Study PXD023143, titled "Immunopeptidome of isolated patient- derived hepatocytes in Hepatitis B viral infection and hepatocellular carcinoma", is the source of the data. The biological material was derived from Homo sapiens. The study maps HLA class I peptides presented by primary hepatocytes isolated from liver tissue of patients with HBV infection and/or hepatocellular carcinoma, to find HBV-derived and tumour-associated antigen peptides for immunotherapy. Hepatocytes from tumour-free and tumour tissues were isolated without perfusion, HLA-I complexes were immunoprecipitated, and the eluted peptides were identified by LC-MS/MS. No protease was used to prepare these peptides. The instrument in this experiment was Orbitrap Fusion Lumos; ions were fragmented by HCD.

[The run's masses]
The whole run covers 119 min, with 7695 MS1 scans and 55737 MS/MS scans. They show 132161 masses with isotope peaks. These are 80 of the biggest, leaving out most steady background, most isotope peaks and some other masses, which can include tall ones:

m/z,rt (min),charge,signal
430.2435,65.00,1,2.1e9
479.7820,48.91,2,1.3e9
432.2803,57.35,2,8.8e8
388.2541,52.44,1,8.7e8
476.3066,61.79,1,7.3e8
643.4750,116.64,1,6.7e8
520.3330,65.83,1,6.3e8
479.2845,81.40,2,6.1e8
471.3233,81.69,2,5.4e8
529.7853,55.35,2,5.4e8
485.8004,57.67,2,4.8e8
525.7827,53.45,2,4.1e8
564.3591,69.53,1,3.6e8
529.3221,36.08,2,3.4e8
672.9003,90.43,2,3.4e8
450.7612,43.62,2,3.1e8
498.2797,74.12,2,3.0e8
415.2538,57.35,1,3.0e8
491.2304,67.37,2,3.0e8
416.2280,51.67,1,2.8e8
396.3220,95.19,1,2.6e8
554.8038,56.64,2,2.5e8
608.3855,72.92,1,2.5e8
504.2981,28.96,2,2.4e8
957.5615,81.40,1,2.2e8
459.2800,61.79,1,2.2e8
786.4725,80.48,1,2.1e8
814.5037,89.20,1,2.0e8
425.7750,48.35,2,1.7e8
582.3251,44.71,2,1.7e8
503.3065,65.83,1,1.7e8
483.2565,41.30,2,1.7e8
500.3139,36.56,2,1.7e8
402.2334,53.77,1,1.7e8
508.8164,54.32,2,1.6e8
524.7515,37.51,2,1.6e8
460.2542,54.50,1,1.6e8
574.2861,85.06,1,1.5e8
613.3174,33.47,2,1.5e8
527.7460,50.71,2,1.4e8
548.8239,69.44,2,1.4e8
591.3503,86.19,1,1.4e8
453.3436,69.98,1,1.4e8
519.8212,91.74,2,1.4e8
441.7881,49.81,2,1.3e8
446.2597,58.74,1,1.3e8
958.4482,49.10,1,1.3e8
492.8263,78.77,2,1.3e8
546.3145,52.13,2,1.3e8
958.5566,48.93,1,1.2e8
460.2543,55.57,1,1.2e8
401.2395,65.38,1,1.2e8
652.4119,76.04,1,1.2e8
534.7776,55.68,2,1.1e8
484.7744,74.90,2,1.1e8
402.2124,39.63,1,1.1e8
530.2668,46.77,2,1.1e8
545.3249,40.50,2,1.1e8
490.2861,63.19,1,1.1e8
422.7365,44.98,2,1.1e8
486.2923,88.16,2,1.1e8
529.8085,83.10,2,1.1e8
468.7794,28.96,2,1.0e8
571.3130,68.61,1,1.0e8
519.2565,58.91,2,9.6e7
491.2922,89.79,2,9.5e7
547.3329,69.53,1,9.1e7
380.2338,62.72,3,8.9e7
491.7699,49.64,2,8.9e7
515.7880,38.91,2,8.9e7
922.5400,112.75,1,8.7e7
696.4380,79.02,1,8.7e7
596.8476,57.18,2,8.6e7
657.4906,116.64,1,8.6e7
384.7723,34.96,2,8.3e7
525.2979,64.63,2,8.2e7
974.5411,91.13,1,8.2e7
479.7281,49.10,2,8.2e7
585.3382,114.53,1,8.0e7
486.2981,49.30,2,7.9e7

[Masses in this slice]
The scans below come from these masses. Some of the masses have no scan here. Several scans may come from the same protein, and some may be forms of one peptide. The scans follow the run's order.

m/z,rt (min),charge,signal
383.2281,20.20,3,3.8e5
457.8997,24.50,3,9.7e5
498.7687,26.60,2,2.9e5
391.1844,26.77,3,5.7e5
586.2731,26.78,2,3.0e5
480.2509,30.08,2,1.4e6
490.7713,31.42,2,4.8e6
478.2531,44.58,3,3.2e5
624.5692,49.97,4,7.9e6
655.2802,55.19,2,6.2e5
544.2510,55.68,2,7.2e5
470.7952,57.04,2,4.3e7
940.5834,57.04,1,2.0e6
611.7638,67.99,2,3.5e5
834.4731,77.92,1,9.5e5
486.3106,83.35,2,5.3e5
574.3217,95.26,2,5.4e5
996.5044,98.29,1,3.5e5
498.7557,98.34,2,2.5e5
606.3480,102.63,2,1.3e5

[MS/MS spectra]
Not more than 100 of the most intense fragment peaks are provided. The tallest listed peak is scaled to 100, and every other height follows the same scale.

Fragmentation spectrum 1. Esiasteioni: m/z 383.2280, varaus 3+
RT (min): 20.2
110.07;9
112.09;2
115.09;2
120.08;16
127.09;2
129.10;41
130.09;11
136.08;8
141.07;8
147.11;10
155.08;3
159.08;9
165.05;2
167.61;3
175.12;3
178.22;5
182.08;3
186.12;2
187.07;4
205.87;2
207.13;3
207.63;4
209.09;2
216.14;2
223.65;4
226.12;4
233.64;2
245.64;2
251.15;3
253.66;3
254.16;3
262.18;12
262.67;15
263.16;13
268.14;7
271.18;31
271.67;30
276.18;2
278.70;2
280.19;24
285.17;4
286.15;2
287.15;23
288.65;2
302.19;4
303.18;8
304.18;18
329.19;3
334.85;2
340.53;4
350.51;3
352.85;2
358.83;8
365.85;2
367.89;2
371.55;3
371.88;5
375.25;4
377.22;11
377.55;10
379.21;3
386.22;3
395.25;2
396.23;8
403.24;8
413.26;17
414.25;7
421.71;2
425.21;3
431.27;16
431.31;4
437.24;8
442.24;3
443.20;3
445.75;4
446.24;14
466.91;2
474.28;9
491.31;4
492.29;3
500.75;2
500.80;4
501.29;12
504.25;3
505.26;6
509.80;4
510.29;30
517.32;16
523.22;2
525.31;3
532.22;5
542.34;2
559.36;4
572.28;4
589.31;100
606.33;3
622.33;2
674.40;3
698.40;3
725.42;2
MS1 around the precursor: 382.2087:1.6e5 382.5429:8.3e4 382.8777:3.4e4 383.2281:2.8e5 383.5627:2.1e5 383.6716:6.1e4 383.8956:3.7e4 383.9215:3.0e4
Proposed sequence: FRVADQRKK
Confidence: 0.99
Annotated peaks:
- Imm-R-NH3, 112.09
- Imm-F, 120.08
- y1-H2O, 129.10
- y1-NH3, 130.09
- y1, 147.11
- internal AD-CO, 159.08
- internal AD, 187.07
- y4-NH3^2, 271.67
- a2, 276.18
- y4^2, 280.19
- internal QR, 285.17
- b5-H2O^2, 286.15
- b2-NH3, 287.15
- b2, 304.18
- y5-NH3^2, 329.19
- a3, 375.25
- prec-H2O^3, 377.22
- prec-NH3^3, 377.55
- b3-NH3, 386.22
- b3, 403.24
- internal QRK, 413.26
- y3, 431.31
- b7^2, 437.24
- internal RVAD, 442.24
- b4, 474.28
- y8-NH3^2, 492.29
- y8^2, 500.80
- b8^2, 501.29
- y4-NH3, 542.34
- y4, 559.36
- b5-NH3, 572.28
- b5, 589.31
- y5, 674.40

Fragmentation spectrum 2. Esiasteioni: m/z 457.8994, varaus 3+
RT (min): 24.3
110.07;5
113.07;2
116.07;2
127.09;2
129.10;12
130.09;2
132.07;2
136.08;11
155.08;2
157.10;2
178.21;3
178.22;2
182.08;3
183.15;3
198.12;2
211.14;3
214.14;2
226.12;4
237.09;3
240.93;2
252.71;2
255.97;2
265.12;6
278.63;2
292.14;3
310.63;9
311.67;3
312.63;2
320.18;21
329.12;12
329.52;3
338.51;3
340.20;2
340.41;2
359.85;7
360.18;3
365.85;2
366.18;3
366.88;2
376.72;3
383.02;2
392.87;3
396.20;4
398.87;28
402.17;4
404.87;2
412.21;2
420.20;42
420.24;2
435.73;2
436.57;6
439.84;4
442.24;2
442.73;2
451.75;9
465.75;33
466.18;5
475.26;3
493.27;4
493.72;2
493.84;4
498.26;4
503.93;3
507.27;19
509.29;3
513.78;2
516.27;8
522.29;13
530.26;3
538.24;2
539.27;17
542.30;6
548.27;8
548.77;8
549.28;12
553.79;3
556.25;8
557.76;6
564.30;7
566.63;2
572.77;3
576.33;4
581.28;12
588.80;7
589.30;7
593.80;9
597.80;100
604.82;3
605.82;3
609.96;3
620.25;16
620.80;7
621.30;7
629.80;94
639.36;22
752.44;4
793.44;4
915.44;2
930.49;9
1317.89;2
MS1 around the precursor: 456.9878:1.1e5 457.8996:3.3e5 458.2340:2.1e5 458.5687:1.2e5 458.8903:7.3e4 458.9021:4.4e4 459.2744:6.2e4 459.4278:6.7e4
Proposed sequence: IPQREKPGHM[Oxidation]Y
Confidence: 0.99
Annotated peaks:
- Imm-H, 110.07
- Imm-Y, 136.08
- y1, 182.08
- a2, 183.15
- b2, 211.14
- y2-CH4SO, 265.12
- y5-CH4SO^2, 278.63
- internal PGH, 292.14
- y5^2, 310.63
- y2, 329.12
- b6^2, 376.72
- y3-CH4SO, 402.17
- y10^3, 420.20
- internal KPGH, 420.24
- prec-CH4SO^3, 436.57
- y3, 466.18
- b9^2, 522.29
- internal QREK, 542.30
- y9-CH4SO^2, 549.28
- y5-CH4SO, 556.25
- y9-NH3^2, 572.77
- y9^2, 581.28
- y10-CH4SO^2, 597.80
- y5, 620.25
- y10-H2O^2, 620.80
- y10-H2O^2+i, 621.30
- y10^2, 629.80
- internal PQREK, 639.36
- b6, 752.44

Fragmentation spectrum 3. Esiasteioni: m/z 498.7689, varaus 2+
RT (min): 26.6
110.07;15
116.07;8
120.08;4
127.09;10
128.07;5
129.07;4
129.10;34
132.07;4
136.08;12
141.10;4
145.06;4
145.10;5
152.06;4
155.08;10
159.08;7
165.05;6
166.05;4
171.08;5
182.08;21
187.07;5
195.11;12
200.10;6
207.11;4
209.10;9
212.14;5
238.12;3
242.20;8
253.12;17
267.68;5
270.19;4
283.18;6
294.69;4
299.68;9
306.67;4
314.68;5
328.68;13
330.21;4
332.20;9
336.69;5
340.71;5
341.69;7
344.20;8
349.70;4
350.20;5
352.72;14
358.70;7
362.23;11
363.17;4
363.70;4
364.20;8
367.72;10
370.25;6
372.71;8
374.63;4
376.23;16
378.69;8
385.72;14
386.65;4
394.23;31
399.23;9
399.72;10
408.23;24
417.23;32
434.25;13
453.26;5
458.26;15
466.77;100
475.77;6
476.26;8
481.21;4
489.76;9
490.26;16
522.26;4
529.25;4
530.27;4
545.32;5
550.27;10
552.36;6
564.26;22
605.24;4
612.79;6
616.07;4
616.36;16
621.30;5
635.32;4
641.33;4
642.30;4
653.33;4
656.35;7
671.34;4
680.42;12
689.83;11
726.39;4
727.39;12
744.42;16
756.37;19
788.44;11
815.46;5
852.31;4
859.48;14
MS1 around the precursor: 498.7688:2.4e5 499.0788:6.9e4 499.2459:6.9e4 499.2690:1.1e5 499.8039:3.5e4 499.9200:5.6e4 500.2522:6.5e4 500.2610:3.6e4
Proposed sequence: RIM[Oxidation]KAQAY
Confidence: 0.99
Annotated peaks:
- Imm-Y, 136.08
- y1, 182.08
- a2, 242.20
- y2, 253.12
- b2, 270.19
- b5-H2O^2, 299.68
- y3-H2O, 363.17
- b6-H2O^2, 363.70
- b6-NH3^2, 364.20
- b6^2, 372.71
- b7-H2O^2, 399.23
- b7^2, 408.23
- b3, 417.23
- prec-CH4SO^2, 466.77
- prec-H2O^2, 489.76
- prec-NH3^2, 490.26
- b4, 545.32
- b5-CH4SO, 552.36
- b5, 616.36
- b6-CH4SO, 680.42
- b6-NH3, 727.39
- b6, 744.42
- b7, 815.46

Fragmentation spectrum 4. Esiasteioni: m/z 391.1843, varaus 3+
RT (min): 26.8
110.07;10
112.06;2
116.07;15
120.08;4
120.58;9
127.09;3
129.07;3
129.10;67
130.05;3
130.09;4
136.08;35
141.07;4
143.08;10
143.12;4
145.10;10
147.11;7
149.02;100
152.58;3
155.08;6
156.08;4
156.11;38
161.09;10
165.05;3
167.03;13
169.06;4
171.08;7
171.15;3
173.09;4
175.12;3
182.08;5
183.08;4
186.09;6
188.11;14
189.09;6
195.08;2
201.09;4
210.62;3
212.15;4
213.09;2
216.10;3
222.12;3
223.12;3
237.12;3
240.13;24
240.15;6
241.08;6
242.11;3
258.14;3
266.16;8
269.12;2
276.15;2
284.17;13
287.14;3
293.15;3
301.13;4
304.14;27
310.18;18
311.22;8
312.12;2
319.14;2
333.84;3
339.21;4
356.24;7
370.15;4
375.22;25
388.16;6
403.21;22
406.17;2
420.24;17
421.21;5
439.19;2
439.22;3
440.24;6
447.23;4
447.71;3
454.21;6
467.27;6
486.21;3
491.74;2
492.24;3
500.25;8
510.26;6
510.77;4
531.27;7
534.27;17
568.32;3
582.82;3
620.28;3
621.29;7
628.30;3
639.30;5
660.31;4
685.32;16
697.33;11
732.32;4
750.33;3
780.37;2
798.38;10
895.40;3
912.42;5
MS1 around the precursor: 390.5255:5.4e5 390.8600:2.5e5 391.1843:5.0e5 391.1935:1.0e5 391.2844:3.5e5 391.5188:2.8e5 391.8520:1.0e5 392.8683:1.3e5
Proposed sequence: STANTYSYHK
Confidence: 0.99
Annotated peaks:
- Imm-H, 110.07
- y1-H2O, 129.10
- y1-NH3, 130.09
- Imm-Y, 136.08
- y1, 147.11
- a2, 161.09
- b2-H2O, 171.08
- b2, 189.09
- b3-H2O, 242.11
- y2-H2O, 266.16
- y2, 284.17
- y3, 447.23
- y7-H2O^2, 447.71
- y4, 534.27
- y5, 697.33
- y6-H2O, 780.37
- y6, 798.38
- y7-NH3, 895.40
- y7, 912.42

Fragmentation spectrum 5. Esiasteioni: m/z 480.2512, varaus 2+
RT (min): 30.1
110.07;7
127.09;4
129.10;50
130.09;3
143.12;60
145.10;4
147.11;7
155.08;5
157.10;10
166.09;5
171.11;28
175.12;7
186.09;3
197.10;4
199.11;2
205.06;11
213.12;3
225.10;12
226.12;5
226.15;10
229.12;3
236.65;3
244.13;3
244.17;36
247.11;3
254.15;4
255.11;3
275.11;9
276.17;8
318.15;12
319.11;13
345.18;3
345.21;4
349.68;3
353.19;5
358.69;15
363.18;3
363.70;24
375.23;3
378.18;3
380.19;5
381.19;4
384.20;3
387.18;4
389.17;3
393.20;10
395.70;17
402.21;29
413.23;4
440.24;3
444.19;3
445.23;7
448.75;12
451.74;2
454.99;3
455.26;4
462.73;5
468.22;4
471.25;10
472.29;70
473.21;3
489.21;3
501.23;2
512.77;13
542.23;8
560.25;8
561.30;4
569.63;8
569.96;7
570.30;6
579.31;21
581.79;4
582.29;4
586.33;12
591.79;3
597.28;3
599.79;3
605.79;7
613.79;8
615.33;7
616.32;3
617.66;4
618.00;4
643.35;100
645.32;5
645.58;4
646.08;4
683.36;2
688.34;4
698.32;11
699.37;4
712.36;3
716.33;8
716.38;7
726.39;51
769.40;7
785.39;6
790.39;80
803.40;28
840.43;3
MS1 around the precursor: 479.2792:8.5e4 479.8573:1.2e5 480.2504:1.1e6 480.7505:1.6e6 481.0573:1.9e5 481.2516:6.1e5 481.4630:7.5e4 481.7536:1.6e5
Proposed sequence: GVSHSFTPK
Confidence: 0.99
Annotated peaks:
- Imm-H, 110.07
- a2, 129.10
- y1-NH3, 130.09
- y1, 147.11
- b2, 157.10
- b3-H2O, 226.12
- y2-H2O, 226.15
- b3, 244.13
- y2, 244.17
- y3, 345.21
- y6-H2O^2, 349.68
- a4, 353.19
- y6^2, 358.69
- b4-H2O, 363.18
- b4, 381.19
- y7-H2O^2, 393.20
- y7^2, 402.21
- y8^2, 451.74
- b5, 468.22
- prec-H2O^2, 471.25
- internal HSFT, 473.21
- y5-H2O, 561.30
- y5, 579.31
- b6-H2O, 597.28
- a7, 688.34
- b7-H2O, 698.32
- b7, 716.33
- y6, 716.38
- y7-H2O, 785.39
- y7, 803.40
Further peaks fit a co-eluting peptide: AVM[Oxidation]GNPVTR (2+, m/z 480.75): b2 171.11, y1 175.12, y2 276.17, b3 318.15, y3 375.23, y4 472.29, b5 489.21, y5 586.33, y6 643.35, y7 790.39

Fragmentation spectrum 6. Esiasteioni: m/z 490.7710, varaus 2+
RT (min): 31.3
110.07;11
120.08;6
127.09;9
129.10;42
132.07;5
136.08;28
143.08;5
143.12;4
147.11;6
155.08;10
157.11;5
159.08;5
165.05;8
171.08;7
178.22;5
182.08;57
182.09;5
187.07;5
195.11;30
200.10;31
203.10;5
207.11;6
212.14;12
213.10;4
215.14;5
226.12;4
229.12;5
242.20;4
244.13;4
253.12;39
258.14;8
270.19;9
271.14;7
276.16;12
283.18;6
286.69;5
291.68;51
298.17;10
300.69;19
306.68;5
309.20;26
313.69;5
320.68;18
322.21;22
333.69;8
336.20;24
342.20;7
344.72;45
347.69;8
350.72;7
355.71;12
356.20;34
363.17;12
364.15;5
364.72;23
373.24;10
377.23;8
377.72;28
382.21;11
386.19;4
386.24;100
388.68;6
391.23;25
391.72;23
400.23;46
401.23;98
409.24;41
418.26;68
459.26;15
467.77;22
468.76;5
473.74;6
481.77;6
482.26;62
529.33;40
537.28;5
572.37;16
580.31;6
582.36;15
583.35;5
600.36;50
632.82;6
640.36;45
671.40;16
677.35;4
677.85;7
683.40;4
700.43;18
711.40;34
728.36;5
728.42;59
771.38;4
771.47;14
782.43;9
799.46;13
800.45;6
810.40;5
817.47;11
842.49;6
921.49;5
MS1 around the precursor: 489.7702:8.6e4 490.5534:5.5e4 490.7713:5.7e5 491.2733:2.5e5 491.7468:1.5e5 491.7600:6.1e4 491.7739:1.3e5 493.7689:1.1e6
Compared with scan 3, this peptide measures about 16.00 Da lighter. The peaks in common include that scan's b2, y1 and y2. Moved by the same mass, divided by the ion's charge: scan 3's b3 to 401.23, b4 to 529.33, b5 to 600.36, b6 to 728.42, b6^2 to 364.72.
Proposed sequence: RIMKAQAY
Confidence: 0.99
Annotated peaks:
- Imm-Y, 136.08
- y1, 182.08
- internal AQ, 200.10
- a2, 242.20
- y2, 253.12
- b2, 270.19
- internal AQA, 271.14
- b5-H2O^2, 291.68
- b5^2, 300.69
- b6-H2O^2, 355.71
- b6-NH3^2, 356.20
- y3-H2O, 363.17
- y3-NH3, 364.15
- b6^2, 364.72
- a3, 373.24
- b7-H2O^2, 391.23
- b7-NH3^2, 391.72
- b7^2, 400.23
- b3, 401.23
- prec-H2O^2, 481.77
- prec-NH3^2, 482.26
- b4, 529.33
- a5, 572.37
- y5, 580.31
- b5-H2O, 582.36
- b5, 600.36
- a6, 700.43
- b6-NH3, 711.40
- b6, 728.42
- a7, 771.47
- b7-NH3, 782.43
- b7, 799.46

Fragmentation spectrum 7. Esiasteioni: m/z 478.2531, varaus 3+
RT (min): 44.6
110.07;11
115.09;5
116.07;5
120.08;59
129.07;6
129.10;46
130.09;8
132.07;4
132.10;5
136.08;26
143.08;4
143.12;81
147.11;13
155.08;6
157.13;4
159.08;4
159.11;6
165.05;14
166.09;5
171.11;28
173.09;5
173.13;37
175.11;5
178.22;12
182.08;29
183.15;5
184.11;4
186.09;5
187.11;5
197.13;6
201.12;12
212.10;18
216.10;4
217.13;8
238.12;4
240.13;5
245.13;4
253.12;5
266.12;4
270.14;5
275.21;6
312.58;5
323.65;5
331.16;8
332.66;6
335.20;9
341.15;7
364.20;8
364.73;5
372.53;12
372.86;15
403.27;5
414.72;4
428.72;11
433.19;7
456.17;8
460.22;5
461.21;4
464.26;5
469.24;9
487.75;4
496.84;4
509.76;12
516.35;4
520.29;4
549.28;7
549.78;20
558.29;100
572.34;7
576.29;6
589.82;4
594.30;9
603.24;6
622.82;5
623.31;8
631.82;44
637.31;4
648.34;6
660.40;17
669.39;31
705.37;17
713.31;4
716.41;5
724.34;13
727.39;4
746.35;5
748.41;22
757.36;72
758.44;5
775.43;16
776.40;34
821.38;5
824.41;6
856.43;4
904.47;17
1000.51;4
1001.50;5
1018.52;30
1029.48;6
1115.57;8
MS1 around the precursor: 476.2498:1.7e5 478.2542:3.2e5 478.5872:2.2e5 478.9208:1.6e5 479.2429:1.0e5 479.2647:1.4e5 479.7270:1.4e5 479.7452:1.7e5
Proposed sequence: AVFPNEDGSLQKK
Confidence: 0.99
Annotated peaks:
- Imm-F, 120.08
- y1-H2O, 129.10
- y1-NH3, 130.09
- a2, 143.12
- y1, 147.11
- b2, 171.11
- internal SL-CO, 173.13
- internal PN-CO, 184.11
- internal SL, 201.12
- internal PN, 212.10
- internal FP-CO, 217.13
- internal FP, 245.13
- y2, 275.21
- internal PNE, 341.15
- y10^3, 372.53
- y10^3+i, 372.86
- y3, 403.27
- internal PNED, 456.17
- y9^2, 509.76
- y4, 516.35
- y10-H2O^2, 549.28
- y10-NH3^2, 549.78
- y10^2, 558.29
- y11-H2O^2, 622.82
- y11-NH3^2, 623.31
- y11^2, 631.82
- y6, 660.40
- y7, 775.43
- y8, 904.47
- y9-H2O, 1000.51
- y9-NH3, 1001.50
- y9, 1018.52
- y10, 1115.57

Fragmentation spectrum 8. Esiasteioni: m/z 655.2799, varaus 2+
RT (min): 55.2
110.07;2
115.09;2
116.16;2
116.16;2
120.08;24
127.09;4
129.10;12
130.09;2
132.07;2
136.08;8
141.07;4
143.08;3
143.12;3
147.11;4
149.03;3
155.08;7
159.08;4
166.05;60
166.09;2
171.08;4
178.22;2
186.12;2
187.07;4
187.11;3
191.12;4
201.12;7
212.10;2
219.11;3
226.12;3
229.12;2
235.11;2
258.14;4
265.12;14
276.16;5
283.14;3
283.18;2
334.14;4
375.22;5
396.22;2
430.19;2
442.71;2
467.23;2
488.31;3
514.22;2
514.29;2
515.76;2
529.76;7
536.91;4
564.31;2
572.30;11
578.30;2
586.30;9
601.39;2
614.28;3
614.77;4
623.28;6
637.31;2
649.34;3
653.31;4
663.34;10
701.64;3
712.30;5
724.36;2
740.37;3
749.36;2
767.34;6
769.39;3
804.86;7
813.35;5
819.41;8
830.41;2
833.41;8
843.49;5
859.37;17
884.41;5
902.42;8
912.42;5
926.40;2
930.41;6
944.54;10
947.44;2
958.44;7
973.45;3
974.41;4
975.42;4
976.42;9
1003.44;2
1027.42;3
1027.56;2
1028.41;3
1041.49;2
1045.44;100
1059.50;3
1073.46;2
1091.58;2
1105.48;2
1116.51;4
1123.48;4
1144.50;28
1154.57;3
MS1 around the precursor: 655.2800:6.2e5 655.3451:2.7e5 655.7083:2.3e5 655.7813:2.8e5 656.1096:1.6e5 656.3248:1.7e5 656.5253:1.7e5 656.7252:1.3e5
Proposed sequence: ADFYRNYDVM[Oxidation]
Confidence: 0.99
Annotated peaks:
- Imm-F, 120.08
- Imm-Y, 136.08
- a2, 159.08
- y1, 166.05
- b2, 187.07
- y2-CH4SO, 201.12
- y2, 265.12
- b3, 334.14
- prec-CH4SO^2, 623.28
- b5, 653.31
- y6-CH4SO, 749.36
- b6, 767.34
- y6, 813.35
- a7, 902.42
- y7-CH4SO, 912.42
- b7, 930.41
- y7, 976.42
- b8-H2O, 1027.42
- b8-NH3, 1028.41
- b8, 1045.44
- y8-H2O, 1105.48
- a9, 1116.51
- y8, 1123.48
- b9, 1144.50

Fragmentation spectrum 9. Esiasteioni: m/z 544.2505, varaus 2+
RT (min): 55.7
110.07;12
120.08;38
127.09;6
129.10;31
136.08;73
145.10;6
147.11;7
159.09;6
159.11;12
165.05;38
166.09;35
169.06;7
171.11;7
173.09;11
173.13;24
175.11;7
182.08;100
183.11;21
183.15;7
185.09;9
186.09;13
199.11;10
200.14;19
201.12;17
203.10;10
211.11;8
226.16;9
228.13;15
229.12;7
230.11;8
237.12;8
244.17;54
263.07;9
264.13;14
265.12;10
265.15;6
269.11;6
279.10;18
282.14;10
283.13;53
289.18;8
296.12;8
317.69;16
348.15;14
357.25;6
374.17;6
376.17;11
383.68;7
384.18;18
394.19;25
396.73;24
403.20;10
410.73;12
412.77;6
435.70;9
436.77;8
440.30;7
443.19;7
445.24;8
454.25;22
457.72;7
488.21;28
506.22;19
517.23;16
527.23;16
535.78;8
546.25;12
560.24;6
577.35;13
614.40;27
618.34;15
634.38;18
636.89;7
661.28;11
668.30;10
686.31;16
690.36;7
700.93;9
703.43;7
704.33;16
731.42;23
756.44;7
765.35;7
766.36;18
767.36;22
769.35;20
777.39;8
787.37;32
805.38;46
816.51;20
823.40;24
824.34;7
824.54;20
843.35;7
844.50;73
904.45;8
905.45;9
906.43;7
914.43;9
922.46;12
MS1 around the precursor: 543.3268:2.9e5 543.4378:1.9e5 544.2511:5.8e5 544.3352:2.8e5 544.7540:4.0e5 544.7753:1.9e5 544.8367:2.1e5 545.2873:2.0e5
Proposed sequence: QVYDPTTTY
Confidence: 0.99
Annotated peaks:
- Imm-Y, 136.08
- y1, 182.08
- a2, 200.14
- b2-NH3, 211.11
- b2, 228.13
- y2-H2O, 265.12
- y2, 283.13
- b3-NH3, 374.17
- y3, 384.18
- b4-H2O, 488.21
- b4, 506.22
- b6-H2O, 686.31
- b6, 704.33
- b7-H2O, 787.37
- b7, 805.38
- b8, 906.43

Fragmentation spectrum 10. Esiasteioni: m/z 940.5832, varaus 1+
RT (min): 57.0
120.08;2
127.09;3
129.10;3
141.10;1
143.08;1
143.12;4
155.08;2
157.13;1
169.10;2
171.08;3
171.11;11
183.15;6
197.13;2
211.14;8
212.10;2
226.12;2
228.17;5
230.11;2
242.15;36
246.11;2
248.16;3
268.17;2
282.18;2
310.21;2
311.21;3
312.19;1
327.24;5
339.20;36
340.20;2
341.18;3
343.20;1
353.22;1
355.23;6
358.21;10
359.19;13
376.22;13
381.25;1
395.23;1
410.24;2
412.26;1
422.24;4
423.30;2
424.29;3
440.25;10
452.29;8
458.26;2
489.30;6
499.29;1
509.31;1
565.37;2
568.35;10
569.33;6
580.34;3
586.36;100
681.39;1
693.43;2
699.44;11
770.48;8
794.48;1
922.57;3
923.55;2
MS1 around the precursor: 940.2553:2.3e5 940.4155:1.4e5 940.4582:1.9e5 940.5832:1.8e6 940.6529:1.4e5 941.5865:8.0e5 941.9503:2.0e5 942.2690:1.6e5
Proposed sequence: AVALPLQTK
Confidence: 0.99
Annotated peaks:
- y1-H2O, 129.10
- a2, 143.12
- b2, 171.11
- internal LP-CO, 183.15
- internal LP, 211.14
- internal QT-H2O, 212.10
- internal QT, 230.11
- b3, 242.15
- y2, 248.16
- internal ALP, 282.18
- a4, 327.24
- internal PLQ, 339.20
- internal LQT, 343.20
- b4, 355.23
- y3-H2O, 358.21
- y3, 376.22
- internal VALP, 381.25
- a5, 424.29
- internal PLQT, 440.25
- b5, 452.29
- y4, 489.30
- b6, 565.37
- y5-H2O, 568.35
- y5-NH3, 569.33
- y5, 586.36
- b7, 693.43
- y6, 699.44
- y7, 770.48
- b8, 794.48
- prec-H2O, 922.57
- prec-NH3, 923.55

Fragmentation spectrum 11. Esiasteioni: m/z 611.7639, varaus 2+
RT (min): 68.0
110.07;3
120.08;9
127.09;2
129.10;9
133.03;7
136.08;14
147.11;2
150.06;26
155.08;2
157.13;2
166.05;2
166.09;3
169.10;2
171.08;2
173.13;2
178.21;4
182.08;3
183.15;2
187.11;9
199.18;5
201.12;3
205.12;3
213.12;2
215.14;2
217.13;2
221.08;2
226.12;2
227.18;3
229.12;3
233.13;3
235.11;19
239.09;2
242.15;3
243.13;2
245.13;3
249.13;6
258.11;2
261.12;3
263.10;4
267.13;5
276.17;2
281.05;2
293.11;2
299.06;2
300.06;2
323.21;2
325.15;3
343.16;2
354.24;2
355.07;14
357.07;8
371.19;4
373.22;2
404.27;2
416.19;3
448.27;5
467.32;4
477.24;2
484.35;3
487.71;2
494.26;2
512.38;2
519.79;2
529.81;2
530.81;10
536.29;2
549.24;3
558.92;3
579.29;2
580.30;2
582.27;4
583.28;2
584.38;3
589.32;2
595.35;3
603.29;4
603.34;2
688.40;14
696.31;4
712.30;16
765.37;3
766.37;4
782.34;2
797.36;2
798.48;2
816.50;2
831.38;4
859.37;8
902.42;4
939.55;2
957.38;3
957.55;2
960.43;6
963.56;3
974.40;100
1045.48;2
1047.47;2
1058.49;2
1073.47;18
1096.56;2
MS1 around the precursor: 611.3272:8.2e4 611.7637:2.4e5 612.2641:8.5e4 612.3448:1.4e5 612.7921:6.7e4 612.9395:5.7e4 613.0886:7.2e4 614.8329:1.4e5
Proposed sequence: DFYRNYDVM
Confidence: 0.99
Annotated peaks:
- Imm-F, 120.08
- Imm-Y, 136.08
- y1, 150.06
- a2, 235.11
- y2, 249.13
- b2, 263.10
- b7^2, 487.71
- internal RNYD, 549.24
- b4, 582.27
- b5, 696.31
- y6, 797.36
- a6, 831.38
- b6, 859.37
- b7-NH3, 957.38
- y7, 960.43
- b7, 974.40
- b8, 1073.47

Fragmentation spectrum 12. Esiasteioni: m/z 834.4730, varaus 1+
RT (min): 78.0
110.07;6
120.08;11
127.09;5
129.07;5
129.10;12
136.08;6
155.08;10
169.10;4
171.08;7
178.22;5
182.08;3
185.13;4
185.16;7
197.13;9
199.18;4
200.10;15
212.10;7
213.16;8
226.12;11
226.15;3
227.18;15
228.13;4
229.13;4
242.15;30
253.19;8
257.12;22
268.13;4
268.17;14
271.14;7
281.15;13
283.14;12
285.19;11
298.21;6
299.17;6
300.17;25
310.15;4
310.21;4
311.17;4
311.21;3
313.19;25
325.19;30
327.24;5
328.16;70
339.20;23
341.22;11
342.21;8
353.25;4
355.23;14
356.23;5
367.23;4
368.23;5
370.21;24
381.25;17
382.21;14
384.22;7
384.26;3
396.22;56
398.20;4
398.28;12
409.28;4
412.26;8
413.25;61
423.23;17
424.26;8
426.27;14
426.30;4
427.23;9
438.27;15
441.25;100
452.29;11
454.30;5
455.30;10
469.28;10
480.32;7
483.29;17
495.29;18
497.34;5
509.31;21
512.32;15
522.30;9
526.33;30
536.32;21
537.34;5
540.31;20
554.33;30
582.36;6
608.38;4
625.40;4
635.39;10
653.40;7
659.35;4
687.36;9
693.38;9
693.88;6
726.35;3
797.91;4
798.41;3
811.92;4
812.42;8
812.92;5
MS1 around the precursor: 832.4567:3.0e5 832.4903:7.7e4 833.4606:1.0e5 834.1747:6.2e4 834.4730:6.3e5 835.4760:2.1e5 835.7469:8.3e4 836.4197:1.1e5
Proposed sequence: GAAGALLVY
Confidence: 0.95
Annotated peaks:
- b2, 129.07
- Imm-Y, 136.08
- y1, 182.08
- b3, 200.10
- a4, 229.13
- internal GAL, 242.15
- b4, 257.12
- internal AAGA, 271.14
- y2, 281.15
- internal ALL, 298.21
- a5, 300.17
- b5-H2O, 310.15
- internal AGAL, 313.19
- b5, 328.16
- internal GALL, 355.23
- a6, 413.25
- b6-H2O, 423.23
- b6, 441.25
- a7, 526.33
- b7-H2O, 536.32
- b7, 554.33
- a8, 625.40
- b8, 653.40

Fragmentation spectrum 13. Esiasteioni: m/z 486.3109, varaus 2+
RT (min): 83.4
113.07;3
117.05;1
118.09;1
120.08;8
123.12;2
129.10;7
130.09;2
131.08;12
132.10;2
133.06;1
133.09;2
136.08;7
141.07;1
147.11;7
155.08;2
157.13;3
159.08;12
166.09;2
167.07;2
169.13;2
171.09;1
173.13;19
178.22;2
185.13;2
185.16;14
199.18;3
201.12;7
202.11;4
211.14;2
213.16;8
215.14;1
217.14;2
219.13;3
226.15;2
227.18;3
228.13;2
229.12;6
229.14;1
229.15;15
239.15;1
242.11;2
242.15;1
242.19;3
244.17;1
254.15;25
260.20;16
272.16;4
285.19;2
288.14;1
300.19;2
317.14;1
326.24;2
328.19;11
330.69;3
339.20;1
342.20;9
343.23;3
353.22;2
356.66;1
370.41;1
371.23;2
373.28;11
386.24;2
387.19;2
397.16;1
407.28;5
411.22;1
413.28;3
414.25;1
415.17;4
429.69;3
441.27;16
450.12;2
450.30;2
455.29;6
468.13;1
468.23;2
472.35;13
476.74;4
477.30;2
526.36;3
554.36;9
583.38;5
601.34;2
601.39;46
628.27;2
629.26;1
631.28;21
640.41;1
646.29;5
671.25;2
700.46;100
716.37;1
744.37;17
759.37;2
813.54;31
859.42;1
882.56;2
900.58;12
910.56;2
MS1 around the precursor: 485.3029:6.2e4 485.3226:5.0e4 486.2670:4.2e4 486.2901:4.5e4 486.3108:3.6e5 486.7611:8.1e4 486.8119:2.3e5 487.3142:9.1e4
Proposed sequence: ASIVEVLLK
Confidence: 0.99
Annotated peaks:
- y1-H2O, 129.10
- y1-NH3, 130.09
- a2, 131.08
- b2-H2O, 141.07
- y1, 147.11
- b2, 159.08
- internal SI-CO, 173.13
- internal IV-CO, 185.16
- internal LL-CO, 199.18
- internal SI, 201.12
- internal IV, 213.16
- internal LL, 227.18
- internal VE, 229.12
- y2-H2O, 242.19
- a3, 244.17
- b3-H2O, 254.15
- y2, 260.20
- b3, 272.16
- internal SIV, 300.19
- internal VLL, 326.24
- internal VEV, 328.19
- internal IVE, 342.20
- a4, 343.23
- b4-H2O, 353.22
- b4, 371.23
- y3, 373.28
- y7^2, 407.28
- internal IVEV, 441.27
- internal EVLL, 455.29
- y4, 472.35
- prec-H2O^2, 477.30
- y5-H2O, 583.38
- y5, 601.39
- y6, 700.46
- y7, 813.54
- y8-H2O, 882.56
- y8, 900.58

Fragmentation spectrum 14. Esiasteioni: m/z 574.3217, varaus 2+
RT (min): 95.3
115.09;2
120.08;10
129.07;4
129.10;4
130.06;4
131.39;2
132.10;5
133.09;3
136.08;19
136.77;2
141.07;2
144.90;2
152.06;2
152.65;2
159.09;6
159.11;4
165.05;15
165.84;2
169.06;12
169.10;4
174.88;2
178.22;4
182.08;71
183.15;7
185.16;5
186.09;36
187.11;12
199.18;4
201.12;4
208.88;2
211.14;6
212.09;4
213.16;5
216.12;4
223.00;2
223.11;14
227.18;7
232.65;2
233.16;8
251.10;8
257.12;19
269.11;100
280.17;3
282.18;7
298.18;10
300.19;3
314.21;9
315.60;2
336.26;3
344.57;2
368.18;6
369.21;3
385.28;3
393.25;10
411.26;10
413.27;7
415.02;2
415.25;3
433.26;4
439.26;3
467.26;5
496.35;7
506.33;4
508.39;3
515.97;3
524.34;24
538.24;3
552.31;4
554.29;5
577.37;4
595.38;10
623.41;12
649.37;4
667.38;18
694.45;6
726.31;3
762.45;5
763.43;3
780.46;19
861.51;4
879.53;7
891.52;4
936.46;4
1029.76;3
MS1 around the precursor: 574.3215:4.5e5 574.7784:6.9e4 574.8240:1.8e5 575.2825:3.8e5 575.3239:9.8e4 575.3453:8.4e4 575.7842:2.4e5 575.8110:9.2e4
Proposed sequence: GQAPLSLLVSY
Confidence: 0.99
Annotated peaks:
- Imm-Y, 136.08
- internal VS-CO, 159.11
- b2-NH3, 169.06
- internal AP, 169.10
- y1, 182.08
- internal PL-CO, 183.15
- internal LV-CO, 185.16
- b2, 186.09
- internal VS, 187.11
- internal LL-CO, 199.18
- internal LS, 201.12
- internal PL, 211.14
- internal LV, 213.16
- internal LL, 227.18
- y2-H2O, 251.10
- b3, 257.12
- y2, 269.11
- internal PLS-H2O, 280.17
- internal APL, 282.18
- internal PLS, 298.18
- internal LVS, 300.19
- internal LSL, 314.21
- y3, 368.18
- internal APLS, 369.21
- internal PLSL, 411.26
- internal SLLV, 413.27
- a5, 439.26
- b5, 467.26
- internal PLSLL, 524.34
- b6, 554.29
- internal PLSLLV, 623.41
- b7-H2O, 649.37
- b7, 667.38
- b8-H2O, 762.45
- b8-NH3, 763.43
- b8, 780.46
- b9-H2O, 861.51
- b9, 879.53
- y8, 891.52

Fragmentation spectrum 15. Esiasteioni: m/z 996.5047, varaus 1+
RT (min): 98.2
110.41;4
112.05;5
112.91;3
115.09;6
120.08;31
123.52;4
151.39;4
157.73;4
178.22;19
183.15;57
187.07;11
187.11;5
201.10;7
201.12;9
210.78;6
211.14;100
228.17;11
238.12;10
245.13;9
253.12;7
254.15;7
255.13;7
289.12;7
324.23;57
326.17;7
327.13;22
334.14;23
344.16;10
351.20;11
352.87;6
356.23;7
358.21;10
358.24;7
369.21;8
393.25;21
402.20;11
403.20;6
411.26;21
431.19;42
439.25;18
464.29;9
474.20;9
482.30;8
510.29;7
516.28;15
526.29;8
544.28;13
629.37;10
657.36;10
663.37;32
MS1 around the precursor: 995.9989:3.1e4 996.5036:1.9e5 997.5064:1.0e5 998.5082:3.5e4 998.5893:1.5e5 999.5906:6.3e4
Proposed sequence: DAFPLLSAY
Confidence: 0.99
Annotated peaks:
- Imm-F, 120.08
- b2, 187.07
- y2, 253.12
- internal PLL, 324.23
- b3, 334.14
- internal FPL, 358.21
- a4, 403.20
- internal PLLS, 411.26
- b4, 431.19
- internal PLLSA, 482.30
- a5, 516.28
- b5, 544.28
- a6, 629.37
- b6, 657.36
- y6, 663.37

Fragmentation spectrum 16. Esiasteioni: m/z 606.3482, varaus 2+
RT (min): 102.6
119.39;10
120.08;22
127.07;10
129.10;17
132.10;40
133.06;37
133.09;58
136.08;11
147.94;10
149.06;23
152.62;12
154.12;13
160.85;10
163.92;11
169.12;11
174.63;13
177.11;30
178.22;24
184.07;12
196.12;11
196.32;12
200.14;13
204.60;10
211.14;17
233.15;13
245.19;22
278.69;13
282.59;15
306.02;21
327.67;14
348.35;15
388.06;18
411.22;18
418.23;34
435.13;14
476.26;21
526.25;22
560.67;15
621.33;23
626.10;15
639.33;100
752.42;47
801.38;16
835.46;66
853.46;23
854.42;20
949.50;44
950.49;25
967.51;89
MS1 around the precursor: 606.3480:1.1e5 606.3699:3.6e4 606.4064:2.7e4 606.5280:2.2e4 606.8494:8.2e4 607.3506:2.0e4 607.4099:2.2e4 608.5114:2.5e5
Proposed sequence: LPLAEDITNIL
Confidence: 0.99
Annotated peaks:
- y1, 132.10
- b2, 211.14
- y2, 245.19
- internal PLAE, 411.22
- internal PLAED, 526.25
- b6-H2O, 621.33
- b6, 639.33
- b7, 752.42
- b8-H2O, 835.46
- b8, 853.46
- b9-H2O, 949.50
- b9-NH3, 950.49
- b9, 967.51

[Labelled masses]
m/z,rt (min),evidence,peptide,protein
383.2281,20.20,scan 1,FRVADQRKK,COX6C
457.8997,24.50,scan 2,IPQREKPGHM[Oxidation]Y,MS4A7
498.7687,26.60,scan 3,RIM[Oxidation]KAQAY,HSP90B1 (or a close relative)
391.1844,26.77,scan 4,STANTYSYHK,JMJD8
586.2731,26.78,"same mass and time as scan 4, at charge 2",STANTYSYHK,JMJD8
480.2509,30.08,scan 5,GVSHSFTPK,MS4A7
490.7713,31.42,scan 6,RIMKAQAY,HSP90B1 (or a close relative)
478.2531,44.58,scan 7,AVFPNEDGSLQKK,HEBP1
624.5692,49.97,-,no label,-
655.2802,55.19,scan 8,ADFYRNYDVM[Oxidation],COX6C
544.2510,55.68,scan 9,QVYDPTTTY,A1CF
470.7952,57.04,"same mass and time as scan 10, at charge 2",AVALPLQTK,PLRG1
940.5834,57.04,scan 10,AVALPLQTK,PLRG1
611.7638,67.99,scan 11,DFYRNYDVM,COX6C
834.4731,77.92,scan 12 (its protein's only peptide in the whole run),GAAGALLVY,RAB4A (or a close relative) (rests on one peptide)
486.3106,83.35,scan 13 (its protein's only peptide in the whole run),ASIVEVLLK,GABPB1 (rests on one peptide)
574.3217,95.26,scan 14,GQAPLSLLVSY,GC
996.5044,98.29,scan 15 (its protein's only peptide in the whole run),DAFPLLSAY,GSTP1 (rests on one peptide)
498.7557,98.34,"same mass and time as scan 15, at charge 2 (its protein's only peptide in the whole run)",DAFPLLSAY,GSTP1 (rests on one peptide)
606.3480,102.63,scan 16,LPLAEDITNIL,GC

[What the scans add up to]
- Scans 1, 8 and 11: 3 peptides of Cytochrome c oxidase subunit 6C (COX6C, P09669). These scans cover residues 39-47 and 50-59 of its 75 residues.
- Scans 2 and 5: 2 peptides of Membrane-spanning 4-domains subfamily A member 7 (MS4A7, Q9GZW8). These scans cover residues 9-17 and 21-31 of its 240 residues.
- Scans 14 and 16: 2 peptides of Vitamin D-binding protein (GC, P02774). These scans cover residues 168-178 and 252-262 of its 474 residues.